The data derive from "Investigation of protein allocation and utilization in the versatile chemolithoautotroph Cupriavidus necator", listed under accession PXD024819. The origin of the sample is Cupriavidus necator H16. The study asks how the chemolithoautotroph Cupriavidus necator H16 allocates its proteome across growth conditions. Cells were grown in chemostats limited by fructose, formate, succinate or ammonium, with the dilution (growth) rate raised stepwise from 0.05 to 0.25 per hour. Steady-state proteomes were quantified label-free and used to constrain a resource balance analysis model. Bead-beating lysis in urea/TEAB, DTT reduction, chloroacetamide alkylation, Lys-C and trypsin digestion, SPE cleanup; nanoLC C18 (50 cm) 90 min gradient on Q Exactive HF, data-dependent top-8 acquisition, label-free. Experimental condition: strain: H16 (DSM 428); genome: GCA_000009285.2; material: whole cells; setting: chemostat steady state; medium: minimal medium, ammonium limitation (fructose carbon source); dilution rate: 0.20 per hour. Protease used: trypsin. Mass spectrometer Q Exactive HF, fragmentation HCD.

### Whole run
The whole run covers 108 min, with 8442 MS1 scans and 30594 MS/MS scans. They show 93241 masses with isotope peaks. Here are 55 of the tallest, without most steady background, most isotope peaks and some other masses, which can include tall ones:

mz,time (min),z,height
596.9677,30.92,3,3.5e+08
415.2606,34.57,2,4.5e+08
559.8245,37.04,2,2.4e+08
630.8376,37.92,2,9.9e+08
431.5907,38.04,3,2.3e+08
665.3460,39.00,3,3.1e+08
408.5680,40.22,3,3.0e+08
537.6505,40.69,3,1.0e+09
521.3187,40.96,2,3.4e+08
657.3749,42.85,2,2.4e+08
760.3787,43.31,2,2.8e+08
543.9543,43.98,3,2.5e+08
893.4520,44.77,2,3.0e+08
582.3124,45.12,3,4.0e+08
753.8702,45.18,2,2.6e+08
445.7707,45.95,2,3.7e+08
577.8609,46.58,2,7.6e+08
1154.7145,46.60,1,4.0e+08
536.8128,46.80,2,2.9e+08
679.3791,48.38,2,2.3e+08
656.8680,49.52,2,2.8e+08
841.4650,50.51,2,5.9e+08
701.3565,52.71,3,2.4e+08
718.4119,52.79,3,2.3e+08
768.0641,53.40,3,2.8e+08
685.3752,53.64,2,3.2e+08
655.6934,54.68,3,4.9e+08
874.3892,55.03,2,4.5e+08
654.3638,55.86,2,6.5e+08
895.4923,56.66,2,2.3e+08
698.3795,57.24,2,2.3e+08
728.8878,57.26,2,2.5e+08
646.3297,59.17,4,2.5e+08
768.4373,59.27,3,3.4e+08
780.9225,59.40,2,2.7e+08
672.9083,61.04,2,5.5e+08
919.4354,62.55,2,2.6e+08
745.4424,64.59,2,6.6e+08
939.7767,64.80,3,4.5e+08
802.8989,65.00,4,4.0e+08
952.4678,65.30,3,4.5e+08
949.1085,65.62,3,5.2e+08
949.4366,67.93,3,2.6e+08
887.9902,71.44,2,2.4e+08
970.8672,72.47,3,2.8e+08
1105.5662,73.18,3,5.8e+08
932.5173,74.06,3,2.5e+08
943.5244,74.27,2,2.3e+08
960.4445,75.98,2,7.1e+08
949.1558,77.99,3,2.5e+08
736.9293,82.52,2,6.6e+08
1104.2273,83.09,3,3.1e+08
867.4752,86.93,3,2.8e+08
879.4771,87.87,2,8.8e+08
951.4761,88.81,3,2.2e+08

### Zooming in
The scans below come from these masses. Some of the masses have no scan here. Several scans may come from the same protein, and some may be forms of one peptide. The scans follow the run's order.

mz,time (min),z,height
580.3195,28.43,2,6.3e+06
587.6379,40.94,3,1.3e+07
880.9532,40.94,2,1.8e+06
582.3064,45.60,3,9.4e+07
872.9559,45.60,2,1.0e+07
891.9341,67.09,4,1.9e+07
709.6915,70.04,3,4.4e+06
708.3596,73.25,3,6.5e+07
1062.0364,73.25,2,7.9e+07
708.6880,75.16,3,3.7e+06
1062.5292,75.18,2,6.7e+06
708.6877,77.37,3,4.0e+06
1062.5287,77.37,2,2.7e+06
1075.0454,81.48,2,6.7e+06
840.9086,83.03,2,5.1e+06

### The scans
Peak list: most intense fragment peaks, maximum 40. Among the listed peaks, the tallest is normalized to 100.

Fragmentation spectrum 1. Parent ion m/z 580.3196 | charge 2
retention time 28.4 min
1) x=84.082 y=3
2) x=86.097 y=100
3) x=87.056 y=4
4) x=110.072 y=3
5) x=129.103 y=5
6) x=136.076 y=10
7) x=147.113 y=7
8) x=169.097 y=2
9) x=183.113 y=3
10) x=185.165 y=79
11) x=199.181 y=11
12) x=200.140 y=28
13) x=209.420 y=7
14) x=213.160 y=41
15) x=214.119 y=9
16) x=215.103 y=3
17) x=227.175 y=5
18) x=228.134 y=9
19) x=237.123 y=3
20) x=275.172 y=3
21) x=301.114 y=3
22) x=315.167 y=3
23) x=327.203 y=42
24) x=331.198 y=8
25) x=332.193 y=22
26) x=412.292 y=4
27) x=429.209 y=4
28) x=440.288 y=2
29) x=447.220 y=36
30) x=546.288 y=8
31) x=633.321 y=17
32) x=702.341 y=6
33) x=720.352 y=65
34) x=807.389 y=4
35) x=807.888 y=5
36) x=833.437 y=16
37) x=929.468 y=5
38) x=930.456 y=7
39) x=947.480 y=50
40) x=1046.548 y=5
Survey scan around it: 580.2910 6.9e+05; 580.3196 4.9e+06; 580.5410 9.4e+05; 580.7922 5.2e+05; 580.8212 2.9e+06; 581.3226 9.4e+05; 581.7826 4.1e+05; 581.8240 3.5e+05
Match: IVNISSVN(deam)GQK (confidence 0.99)
From: Acetoacetyl-CoA reductase (phaB, P14697)
What each peak is: {"Imm-K-NH3": 84.082, "Imm-L/I": 86.097, "Imm-N": 87.056, "y1-H2O": 129.103, "y1": 147.113, "a2": 185.165, "internal NI-CO": 200.140, "b2": 213.160, "internal VN": 214.119, "internal VN(deam)": 215.103, "internal NI": 228.134, "y2": 275.172, "internal N(deam)GQ": 301.114, "y3-NH3": 315.167, "b3": 327.203, "y3": 332.193, "a4": 412.292, "y4-H2O": 429.209, "b4": 440.288, "y4": 447.220, "y5": 546.288, "y6": 633.321, "y7-H2O": 702.341, "y7": 720.352, "y8": 833.437, "y9-H2O": 929.468, "y9-NH3": 930.456, "y9": 947.480, "y10": 1046.548}

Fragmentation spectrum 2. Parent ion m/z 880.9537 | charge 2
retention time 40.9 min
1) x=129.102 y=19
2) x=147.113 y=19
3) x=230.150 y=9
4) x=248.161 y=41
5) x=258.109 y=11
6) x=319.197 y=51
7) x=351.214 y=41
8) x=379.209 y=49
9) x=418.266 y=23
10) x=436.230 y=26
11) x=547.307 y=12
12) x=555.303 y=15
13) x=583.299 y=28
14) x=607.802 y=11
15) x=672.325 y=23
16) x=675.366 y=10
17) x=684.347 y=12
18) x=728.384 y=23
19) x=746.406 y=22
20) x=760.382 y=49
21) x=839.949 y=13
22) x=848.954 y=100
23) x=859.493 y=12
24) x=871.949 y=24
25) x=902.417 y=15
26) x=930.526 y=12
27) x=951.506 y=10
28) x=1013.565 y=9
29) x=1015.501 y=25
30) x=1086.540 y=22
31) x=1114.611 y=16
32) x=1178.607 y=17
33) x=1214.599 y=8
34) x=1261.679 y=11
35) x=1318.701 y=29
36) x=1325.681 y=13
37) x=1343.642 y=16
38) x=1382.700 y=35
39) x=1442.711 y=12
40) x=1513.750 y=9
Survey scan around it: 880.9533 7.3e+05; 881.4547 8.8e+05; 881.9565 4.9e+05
Match: AGLHGFTM(ox)ALAQEVATK (confidence 0.99)
From: Acetoacetyl-CoA reductase (phaB, P14697)
What each peak is: {"y1-H2O": 129.102, "y1": 147.113, "y2-H2O": 230.150, "y2": 248.161, "internal QE": 258.109, "y3": 319.197, "a4": 351.214, "b4": 379.209, "y4": 418.266, "b5": 436.230, "y5": 547.307, "a6": 555.303, "b6": 583.299, "b12 2+": 607.802, "b13 2+": 672.325, "y6": 675.366, "b7": 684.347, "y14-CH4SO 2+": 728.384, "y7": 746.406, "y14 2+": 760.382, "p-CH4SO 2+": 848.954, "y8": 859.493, "p-H2O 2+": 871.949, "b9": 902.417, "y9": 930.526, "b10-CH4SO": 951.506, "y10-CH4SO": 1013.565, "b10": 1015.501, "b11": 1086.540, "y11-CH4SO": 1114.611, "y11": 1178.607, "b12": 1214.599, "y12-CH4SO": 1261.679, "y13-CH4SO": 1318.701, "y12": 1325.681, "b13": 1343.642, "y13": 1382.700, "b14": 1442.711, "b15": 1513.750}

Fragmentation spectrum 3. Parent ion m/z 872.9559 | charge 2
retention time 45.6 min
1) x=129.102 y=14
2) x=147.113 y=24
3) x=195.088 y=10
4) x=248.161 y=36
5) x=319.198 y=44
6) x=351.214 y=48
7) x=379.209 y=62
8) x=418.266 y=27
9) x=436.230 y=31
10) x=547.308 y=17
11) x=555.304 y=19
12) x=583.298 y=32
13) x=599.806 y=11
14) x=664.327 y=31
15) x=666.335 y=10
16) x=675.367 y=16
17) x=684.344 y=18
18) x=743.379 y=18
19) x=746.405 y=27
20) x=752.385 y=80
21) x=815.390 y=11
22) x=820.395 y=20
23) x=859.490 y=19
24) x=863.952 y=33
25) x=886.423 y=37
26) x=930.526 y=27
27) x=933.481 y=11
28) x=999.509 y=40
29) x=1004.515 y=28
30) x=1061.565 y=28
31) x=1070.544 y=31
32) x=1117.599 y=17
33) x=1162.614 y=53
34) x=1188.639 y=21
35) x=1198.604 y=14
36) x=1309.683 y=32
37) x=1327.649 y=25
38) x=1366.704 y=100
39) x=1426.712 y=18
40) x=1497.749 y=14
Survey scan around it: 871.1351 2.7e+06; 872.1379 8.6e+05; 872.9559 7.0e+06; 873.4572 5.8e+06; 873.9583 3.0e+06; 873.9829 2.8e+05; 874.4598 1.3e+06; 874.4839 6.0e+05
Relative to scan 2, the neutral mass is about 16.00 Da lighter. The peaks in common include scan 2's y2, y3, y4, y5, y6, y7, y8 and y9. Moved by the same mass, divided by the ion's charge: scan 2's b9 to 886.423, b10 to 999.509, b11 to 1070.544, b12 to 1198.604, b12 2+ to 599.806.
Match: AGLHGFTMALAQEVATK (confidence 0.99)
From: Acetoacetyl-CoA reductase (phaB, P14697)
What each peak is: {"y1-H2O": 129.102, "y1": 147.113, "internal HG": 195.088, "y2": 248.161, "y3": 319.198, "a4": 351.214, "b4": 379.209, "y4": 418.266, "b5": 436.230, "y5": 547.308, "a6": 555.304, "b6": 583.298, "b12 2+": 599.806, "b13 2+": 664.327, "b7-H2O": 666.335, "y6": 675.367, "b7": 684.344, "y14-H2O 2+": 743.379, "y7": 746.405, "y14 2+": 752.385, "b8": 815.390, "y8": 859.490, "p-H2O 2+": 863.952, "b9": 886.423, "y9": 930.526, "b10": 999.509, "y10": 1061.565, "b11": 1070.544, "y11": 1162.614, "b12": 1198.604, "y12": 1309.683, "b13": 1327.649, "y13": 1366.704, "b14": 1426.712, "b15": 1497.749}
Probable co-eluting peptide: TGVDALAIAIGTSHGAYK (2+, m/z 872.96): y8 820.395, y9 933.481, y10 1004.515, y11 1117.599, y12 1188.639

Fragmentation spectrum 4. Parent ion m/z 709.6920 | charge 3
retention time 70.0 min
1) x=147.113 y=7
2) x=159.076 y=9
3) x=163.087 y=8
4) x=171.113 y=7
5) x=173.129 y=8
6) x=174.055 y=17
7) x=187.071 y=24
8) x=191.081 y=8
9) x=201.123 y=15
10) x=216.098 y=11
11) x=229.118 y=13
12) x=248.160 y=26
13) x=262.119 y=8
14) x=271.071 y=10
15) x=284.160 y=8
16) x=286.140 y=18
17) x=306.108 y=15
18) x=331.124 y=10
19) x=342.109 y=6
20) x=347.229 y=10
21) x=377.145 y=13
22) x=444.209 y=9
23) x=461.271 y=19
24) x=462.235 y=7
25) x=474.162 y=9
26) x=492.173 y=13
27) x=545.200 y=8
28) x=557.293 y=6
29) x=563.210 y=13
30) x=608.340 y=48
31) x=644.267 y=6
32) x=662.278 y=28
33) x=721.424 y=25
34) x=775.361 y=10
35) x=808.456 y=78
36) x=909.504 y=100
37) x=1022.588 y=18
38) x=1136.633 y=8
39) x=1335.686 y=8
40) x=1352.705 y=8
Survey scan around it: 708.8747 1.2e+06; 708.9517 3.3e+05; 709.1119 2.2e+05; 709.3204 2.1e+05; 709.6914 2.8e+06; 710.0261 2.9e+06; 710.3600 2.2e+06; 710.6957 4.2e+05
Match: ADW(kyn)DAVIDTNLTSLFNVTK (confidence 0.90)
From: Acetoacetyl-CoA reductase (phaB, P14697)
What each peak is: {"y1": 147.113, "a2": 159.076, "internal AV": 171.113, "internal SL-CO": 173.129, "b2": 187.071, "internal SL": 201.123, "internal TN": 216.098, "internal ID": 229.118, "y2": 248.160, "internal FN": 262.119, "internal DAV": 286.140, "internal DW(kyn)": 306.108, "internal DTN": 331.124, "y3": 347.229, "b3": 377.145, "internal IDTN": 444.209, "y4": 461.271, "internal SLFN": 462.235, "b4-H2O": 474.162, "b4": 492.173, "b5-H2O": 545.200, "b5": 563.210, "y5": 608.340, "b6-H2O": 644.267, "b6": 662.278, "y6": 721.424, "b7": 775.361, "y7": 808.456, "y8": 909.504, "y9": 1022.588, "y10": 1136.633, "y12-NH3": 1335.686, "y12": 1352.705}

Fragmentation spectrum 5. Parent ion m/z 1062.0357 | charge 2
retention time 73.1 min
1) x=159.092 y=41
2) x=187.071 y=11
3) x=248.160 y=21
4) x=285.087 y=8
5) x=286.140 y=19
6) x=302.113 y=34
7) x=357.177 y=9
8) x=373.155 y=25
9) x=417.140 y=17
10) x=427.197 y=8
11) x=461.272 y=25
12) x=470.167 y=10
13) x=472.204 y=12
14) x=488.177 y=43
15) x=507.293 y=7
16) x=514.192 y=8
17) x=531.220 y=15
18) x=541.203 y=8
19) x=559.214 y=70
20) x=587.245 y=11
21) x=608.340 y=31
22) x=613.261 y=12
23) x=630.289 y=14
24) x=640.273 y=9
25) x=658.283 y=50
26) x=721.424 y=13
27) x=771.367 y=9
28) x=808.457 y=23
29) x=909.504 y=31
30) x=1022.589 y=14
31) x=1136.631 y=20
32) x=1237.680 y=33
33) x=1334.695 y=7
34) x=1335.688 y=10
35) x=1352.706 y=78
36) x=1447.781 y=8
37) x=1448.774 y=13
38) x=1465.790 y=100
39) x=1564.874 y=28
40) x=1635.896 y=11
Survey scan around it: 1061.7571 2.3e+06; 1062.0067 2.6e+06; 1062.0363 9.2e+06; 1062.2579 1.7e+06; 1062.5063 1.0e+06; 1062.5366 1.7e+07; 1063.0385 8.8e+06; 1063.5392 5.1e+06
Against scan 4, this peptide measures about 4.00 Da lighter. Shared peaks include that scan's y4, y5, y6, y7, y8, y9, y10 and y12. Moved by the same mass: that scan's b3 to 373.155, b4 to 488.177, b5 to 559.214, b6 to 658.283, b7 to 771.367.
Match: ADWDAVIDTNLTSLFNVTK (confidence 0.99)
From: Acetoacetyl-CoA reductase (phaB, P14697)
What each peak is: {"Imm-W": 159.092, "b2": 187.071, "y2": 248.160, "internal DAV": 286.140, "internal DW": 302.113, "b3": 373.155, "internal DWD": 417.140, "y4": 461.272, "b4-H2O": 470.167, "b4": 488.177, "a5": 531.220, "b5-H2O": 541.203, "b5": 559.214, "y5": 608.340, "a6": 630.289, "b6-H2O": 640.273, "b6": 658.283, "y6": 721.424, "b7": 771.367, "y7": 808.457, "y8": 909.504, "y9": 1022.589, "y10": 1136.631, "y11": 1237.680, "y12-H2O": 1334.695, "y12-NH3": 1335.688, "y12": 1352.706, "y13-H2O": 1447.781, "y13-NH3": 1448.774, "y13": 1465.790, "y15": 1635.896}

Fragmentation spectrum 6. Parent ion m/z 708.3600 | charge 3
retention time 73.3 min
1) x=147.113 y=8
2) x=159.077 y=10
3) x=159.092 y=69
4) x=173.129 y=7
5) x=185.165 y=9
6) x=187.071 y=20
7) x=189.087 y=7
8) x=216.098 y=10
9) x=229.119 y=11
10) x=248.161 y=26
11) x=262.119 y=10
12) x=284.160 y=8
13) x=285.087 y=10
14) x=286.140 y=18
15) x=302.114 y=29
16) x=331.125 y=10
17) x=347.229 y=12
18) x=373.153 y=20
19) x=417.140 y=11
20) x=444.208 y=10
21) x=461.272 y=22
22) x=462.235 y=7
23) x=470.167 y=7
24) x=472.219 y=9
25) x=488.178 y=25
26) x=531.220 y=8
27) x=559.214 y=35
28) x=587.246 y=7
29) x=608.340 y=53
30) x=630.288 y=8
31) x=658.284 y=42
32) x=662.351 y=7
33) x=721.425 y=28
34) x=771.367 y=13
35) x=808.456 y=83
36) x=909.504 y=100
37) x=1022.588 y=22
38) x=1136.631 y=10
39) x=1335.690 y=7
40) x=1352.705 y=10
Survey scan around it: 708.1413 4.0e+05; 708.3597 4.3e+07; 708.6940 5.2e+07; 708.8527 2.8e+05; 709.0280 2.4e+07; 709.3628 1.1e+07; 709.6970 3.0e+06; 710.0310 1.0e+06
The same neutral mass as scan 5, at another charge and at about the same time. Recurring here: that scan's y4, y5, y6, y7, y8, y9, y10 and y12.
Match: ADWDAVIDTNLTSLFNVTK (confidence 0.99)
From: Acetoacetyl-CoA reductase (phaB, P14697)
What each peak is: {"y1": 147.113, "a2": 159.077, "Imm-W": 159.092, "b2": 187.071, "internal TS": 189.087, "internal TN": 216.098, "internal ID": 229.119, "y2": 248.161, "internal FN": 262.119, "internal DAV": 286.140, "internal DW": 302.114, "internal DTN": 331.125, "y3": 347.229, "b3": 373.153, "internal DWD": 417.140, "internal IDTN": 444.208, "y4": 461.272, "internal SLFN": 462.235, "b4-H2O": 470.167, "internal WDAV": 472.219, "b4": 488.178, "a5": 531.220, "b5": 559.214, "y5": 608.340, "a6": 630.288, "b6": 658.284, "y6": 721.425, "b7": 771.367, "y7": 808.456, "y8": 909.504, "y9": 1022.588, "y10": 1136.631, "y12-NH3": 1335.690, "y12": 1352.705}

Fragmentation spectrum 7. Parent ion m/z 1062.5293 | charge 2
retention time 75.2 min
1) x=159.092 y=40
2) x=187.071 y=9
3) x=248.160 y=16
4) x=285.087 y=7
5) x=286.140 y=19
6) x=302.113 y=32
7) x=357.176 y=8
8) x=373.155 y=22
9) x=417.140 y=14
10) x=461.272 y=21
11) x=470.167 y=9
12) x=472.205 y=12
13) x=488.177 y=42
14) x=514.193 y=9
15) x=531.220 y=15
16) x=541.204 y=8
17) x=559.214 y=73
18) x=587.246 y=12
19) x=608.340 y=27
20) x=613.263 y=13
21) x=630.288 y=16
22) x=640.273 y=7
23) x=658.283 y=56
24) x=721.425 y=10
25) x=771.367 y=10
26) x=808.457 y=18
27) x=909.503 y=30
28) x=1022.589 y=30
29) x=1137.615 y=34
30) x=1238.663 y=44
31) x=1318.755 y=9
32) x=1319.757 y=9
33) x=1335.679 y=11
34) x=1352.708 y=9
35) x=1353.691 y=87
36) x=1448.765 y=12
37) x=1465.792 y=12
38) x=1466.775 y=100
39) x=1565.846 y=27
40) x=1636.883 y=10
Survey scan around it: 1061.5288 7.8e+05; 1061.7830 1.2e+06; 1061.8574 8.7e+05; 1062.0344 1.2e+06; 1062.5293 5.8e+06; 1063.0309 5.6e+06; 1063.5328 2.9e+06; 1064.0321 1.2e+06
Relative to scan 6, this peptide measures about 0.99 Da heavier. Recurring here: scan 6's b7, y2, y4, y5, y6, y7, y8 and y9. Shifted by that mass: that scan's y10 to 1137.615, y12 to 1353.691.
Match: ADWDAVIDTN(deam)LTSLFNVTK (confidence 0.99)
From: Acetoacetyl-CoA reductase (phaB, P14697)
What each peak is: {"Imm-W": 159.092, "b2": 187.071, "y2": 248.160, "internal DAV": 286.140, "internal DW": 302.113, "b3": 373.155, "internal DWD": 417.140, "y4": 461.272, "b4-H2O": 470.167, "b4": 488.177, "a5": 531.220, "b5-H2O": 541.204, "b5": 559.214, "y5": 608.340, "a6": 630.288, "b6-H2O": 640.273, "b6": 658.283, "y6": 721.425, "b7": 771.367, "y7": 808.457, "y8": 909.503, "y9": 1022.589, "y10": 1137.615, "y11": 1238.663, "y12-H2O": 1335.679, "y12": 1353.691, "y13-H2O": 1448.765, "y13": 1466.775, "y14": 1565.846, "y15": 1636.883}

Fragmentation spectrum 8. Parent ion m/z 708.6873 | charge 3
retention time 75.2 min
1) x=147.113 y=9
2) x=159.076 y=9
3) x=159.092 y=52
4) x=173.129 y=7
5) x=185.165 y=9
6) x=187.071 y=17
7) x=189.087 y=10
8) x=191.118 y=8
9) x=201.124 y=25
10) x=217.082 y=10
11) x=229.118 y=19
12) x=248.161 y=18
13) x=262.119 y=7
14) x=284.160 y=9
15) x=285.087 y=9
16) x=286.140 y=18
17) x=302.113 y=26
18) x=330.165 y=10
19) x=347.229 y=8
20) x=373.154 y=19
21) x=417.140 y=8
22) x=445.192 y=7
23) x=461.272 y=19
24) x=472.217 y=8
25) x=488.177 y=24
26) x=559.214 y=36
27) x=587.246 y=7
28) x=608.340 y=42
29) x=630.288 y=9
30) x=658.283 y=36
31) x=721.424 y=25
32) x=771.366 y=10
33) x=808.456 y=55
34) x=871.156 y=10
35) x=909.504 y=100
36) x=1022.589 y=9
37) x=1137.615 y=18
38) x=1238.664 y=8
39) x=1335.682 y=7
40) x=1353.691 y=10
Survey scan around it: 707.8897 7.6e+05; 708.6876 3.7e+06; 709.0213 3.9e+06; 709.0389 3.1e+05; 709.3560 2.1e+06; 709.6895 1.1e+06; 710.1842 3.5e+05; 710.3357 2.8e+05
The same neutral mass as scan 7, at another charge and at about the same time. Recurring here: scan 7's y5, y6, y7, y8, y9, y10, y11 and y12.
Match: ADWDAVIDTN(deam)LTSLFNVTK (confidence 0.99)
From: Acetoacetyl-CoA reductase (phaB, P14697)
What each peak is: {"y1": 147.113, "a2": 159.076, "Imm-W": 159.092, "internal SL-CO": 173.129, "b2": 187.071, "internal TS": 189.087, "internal SL": 201.124, "internal DT": 217.082, "internal ID": 229.118, "y2": 248.161, "internal FN": 262.119, "internal DAV": 286.140, "internal DW": 302.113, "internal IDT": 330.165, "y3": 347.229, "b3": 373.154, "internal DWD": 417.140, "internal IDTN(deam)": 445.192, "y4": 461.272, "internal WDAV": 472.217, "b4": 488.177, "b5": 559.214, "y5": 608.340, "a6": 630.288, "b6": 658.283, "y6": 721.424, "b7": 771.366, "y7": 808.456, "y8": 909.504, "y9": 1022.589, "y10": 1137.615, "y11": 1238.664, "y12-H2O": 1335.682, "y12": 1353.691}

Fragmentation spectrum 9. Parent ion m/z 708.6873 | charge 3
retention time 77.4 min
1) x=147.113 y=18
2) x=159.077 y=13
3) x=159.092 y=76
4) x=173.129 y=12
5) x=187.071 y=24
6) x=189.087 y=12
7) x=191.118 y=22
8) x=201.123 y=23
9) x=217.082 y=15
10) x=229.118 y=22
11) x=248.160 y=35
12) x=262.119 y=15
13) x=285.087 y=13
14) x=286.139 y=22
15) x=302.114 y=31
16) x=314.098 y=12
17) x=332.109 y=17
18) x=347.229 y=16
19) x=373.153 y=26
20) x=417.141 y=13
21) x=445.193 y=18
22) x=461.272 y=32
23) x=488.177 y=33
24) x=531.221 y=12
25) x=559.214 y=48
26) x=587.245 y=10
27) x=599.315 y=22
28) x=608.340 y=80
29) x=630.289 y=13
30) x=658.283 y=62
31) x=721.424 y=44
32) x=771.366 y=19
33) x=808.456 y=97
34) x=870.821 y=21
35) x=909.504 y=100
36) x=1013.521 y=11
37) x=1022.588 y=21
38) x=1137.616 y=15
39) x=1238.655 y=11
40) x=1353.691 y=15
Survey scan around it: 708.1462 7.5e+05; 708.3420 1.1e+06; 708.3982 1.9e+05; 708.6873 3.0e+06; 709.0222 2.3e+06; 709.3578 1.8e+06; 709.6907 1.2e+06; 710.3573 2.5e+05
Same precursor as scan 8, but 2 min later. Recurring here: that scan's y5, y6, y7, y8, y9, y10, y11 and y12.
Match: ADWDAVIDTN(deam)LTSLFNVTK (confidence 0.99)
From: Acetoacetyl-CoA reductase (phaB, P14697)
What each peak is: {"y1": 147.113, "a2": 159.077, "Imm-W": 159.092, "internal SL-CO": 173.129, "b2": 187.071, "internal TS": 189.087, "internal SL": 201.123, "internal DT": 217.082, "internal ID": 229.118, "y2": 248.160, "internal FN": 262.119, "internal DAV": 286.139, "internal DW": 302.114, "internal DTN(deam)-H2O": 314.098, "internal DTN(deam)": 332.109, "y3": 347.229, "b3": 373.153, "internal DWD": 417.141, "internal IDTN(deam)": 445.193, "y4": 461.272, "b4": 488.177, "a5": 531.221, "b5": 559.214, "y5": 608.340, "a6": 630.289, "b6": 658.283, "y6": 721.424, "b7": 771.366, "y7": 808.456, "y8": 909.504, "y9": 1022.588, "y10": 1137.616, "y11": 1238.655, "y12": 1353.691}

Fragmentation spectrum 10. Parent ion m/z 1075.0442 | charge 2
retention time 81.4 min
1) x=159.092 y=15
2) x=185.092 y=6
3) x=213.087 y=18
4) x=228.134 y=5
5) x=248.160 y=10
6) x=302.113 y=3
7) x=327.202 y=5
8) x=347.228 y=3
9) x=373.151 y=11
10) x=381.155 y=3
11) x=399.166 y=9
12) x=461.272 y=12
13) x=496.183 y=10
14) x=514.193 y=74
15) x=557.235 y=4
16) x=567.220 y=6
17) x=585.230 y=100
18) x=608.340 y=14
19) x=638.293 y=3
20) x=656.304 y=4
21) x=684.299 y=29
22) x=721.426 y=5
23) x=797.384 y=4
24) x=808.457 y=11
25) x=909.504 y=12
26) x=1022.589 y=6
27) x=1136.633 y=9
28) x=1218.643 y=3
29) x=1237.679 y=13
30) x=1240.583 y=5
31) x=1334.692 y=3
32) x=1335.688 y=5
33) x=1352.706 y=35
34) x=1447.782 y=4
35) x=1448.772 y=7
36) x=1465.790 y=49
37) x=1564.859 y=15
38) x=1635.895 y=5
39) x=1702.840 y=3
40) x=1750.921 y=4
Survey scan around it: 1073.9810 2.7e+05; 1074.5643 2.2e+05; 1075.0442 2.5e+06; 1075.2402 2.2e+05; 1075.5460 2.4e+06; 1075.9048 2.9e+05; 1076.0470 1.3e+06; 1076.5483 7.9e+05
Compared with scan 6, this peptide measures about 26.02 Da heavier. Shared peaks include that scan's y4, y5, y6, y7, y8, y9, y10 and y12. Shifted by that mass: scan 6's b2 to 213.087, b3 to 399.166, b4 to 514.193, b5 to 585.230, b6 to 684.299.
Match: (+26)-ADWDAVIDTNLTSLFNVTK (confidence 0.70)
From: Acetoacetyl-CoA reductase (phaB, P14697), if the peptide is right
What each peak is: {"Imm-W": 159.092, "a2": 185.092, "b2": 213.087, "internal NL": 228.134, "y2": 248.160, "internal DW": 302.113, "y3": 347.228, "internal WDA": 373.151, "b3-H2O": 381.155, "b3": 399.166, "y4": 461.272, "b4-H2O": 496.183, "b4": 514.193, "a5": 557.235, "b5-H2O": 567.220, "b5": 585.230, "y5": 608.340, "a6": 656.304, "b6": 684.299, "y6": 721.426, "b7": 797.384, "y7": 808.457, "y8": 909.504, "y9": 1022.589, "y10": 1136.633, "y11": 1237.679, "b11": 1240.583, "y12-H2O": 1334.692, "y12-NH3": 1335.688, "y12": 1352.706, "y13-H2O": 1447.782, "y13-NH3": 1448.772, "y13": 1465.790, "y14": 1564.859, "y15": 1635.895, "y16": 1750.921}

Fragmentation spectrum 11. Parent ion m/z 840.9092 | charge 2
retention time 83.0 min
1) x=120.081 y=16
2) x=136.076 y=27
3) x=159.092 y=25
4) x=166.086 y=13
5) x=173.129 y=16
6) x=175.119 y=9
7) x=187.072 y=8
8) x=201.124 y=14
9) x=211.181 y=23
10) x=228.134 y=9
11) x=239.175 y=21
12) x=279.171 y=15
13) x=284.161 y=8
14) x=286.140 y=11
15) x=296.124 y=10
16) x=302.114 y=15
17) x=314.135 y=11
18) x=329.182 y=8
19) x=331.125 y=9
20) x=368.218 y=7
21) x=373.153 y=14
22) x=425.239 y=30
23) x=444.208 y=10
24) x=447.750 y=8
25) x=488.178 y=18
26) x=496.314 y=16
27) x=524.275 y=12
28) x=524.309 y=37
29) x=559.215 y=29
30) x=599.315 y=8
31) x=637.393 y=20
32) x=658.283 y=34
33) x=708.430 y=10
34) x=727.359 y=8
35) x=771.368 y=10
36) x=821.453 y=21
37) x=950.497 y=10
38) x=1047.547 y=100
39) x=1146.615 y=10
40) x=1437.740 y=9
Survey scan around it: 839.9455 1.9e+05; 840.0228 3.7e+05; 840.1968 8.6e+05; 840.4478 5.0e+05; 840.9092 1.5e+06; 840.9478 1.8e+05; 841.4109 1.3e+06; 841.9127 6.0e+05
Against scan 5, the neutral mass is about 442.25 Da lighter. The peaks in common include scan 5's b2, b3, b4, b5, b6 and b7. Shifted by that mass: scan 5's y5 to 166.086 (y1 here), y6 to 279.171 (y2 here).
Match: ADWDAVIDTNLTSLF (confidence 0.99)
From: Acetoacetyl-CoA reductase (phaB, P14697)
What each peak is: {"Imm-F": 120.081, "Imm-W": 159.092, "y1": 166.086, "b2": 187.072, "y2": 279.171, "internal DAV": 286.140, "internal TNL": 329.182, "internal DTN": 331.125, "b3": 373.153, "internal IDTN": 444.208, "b4": 488.178, "b5": 559.215, "b6": 658.283, "b7": 771.368}

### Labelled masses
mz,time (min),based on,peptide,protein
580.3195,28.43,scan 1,IVNISSVN(deam)GQK,phaB
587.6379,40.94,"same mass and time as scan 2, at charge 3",AGLHGFTM(ox)ALAQEVATK,phaB
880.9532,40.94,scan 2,AGLHGFTM(ox)ALAQEVATK,phaB
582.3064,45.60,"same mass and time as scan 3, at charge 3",AGLHGFTMALAQEVATK,phaB
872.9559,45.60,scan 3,AGLHGFTMALAQEVATK,phaB
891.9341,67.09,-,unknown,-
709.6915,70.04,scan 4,ADW(kyn)DAVIDTNLTSLFNVTK,phaB
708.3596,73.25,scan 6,ADWDAVIDTNLTSLFNVTK,phaB
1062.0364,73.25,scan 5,ADWDAVIDTNLTSLFNVTK,phaB
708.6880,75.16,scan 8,ADWDAVIDTN(deam)LTSLFNVTK,phaB
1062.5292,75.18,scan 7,ADWDAVIDTN(deam)LTSLFNVTK,phaB
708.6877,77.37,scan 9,ADWDAVIDTN(deam)LTSLFNVTK,phaB
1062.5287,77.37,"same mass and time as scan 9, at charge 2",ADWDAVIDTN(deam)LTSLFNVTK,phaB
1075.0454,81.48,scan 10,(+26)-ADWDAVIDTNLTSLFNVTK (uncertain),"phaB, if the peptide is right"
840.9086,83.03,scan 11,ADWDAVIDTNLTSLF,phaB

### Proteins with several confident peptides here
- Scans 1, 2, 3, 4, 5, 6, 7, 8, 9 and 11: 4 peptides of Acetoacetyl-CoA reductase (phaB, P14697). These scans cover residues 103-121, 135-145 and 158-174 of its 246 residues. Scan 10 may belong here too.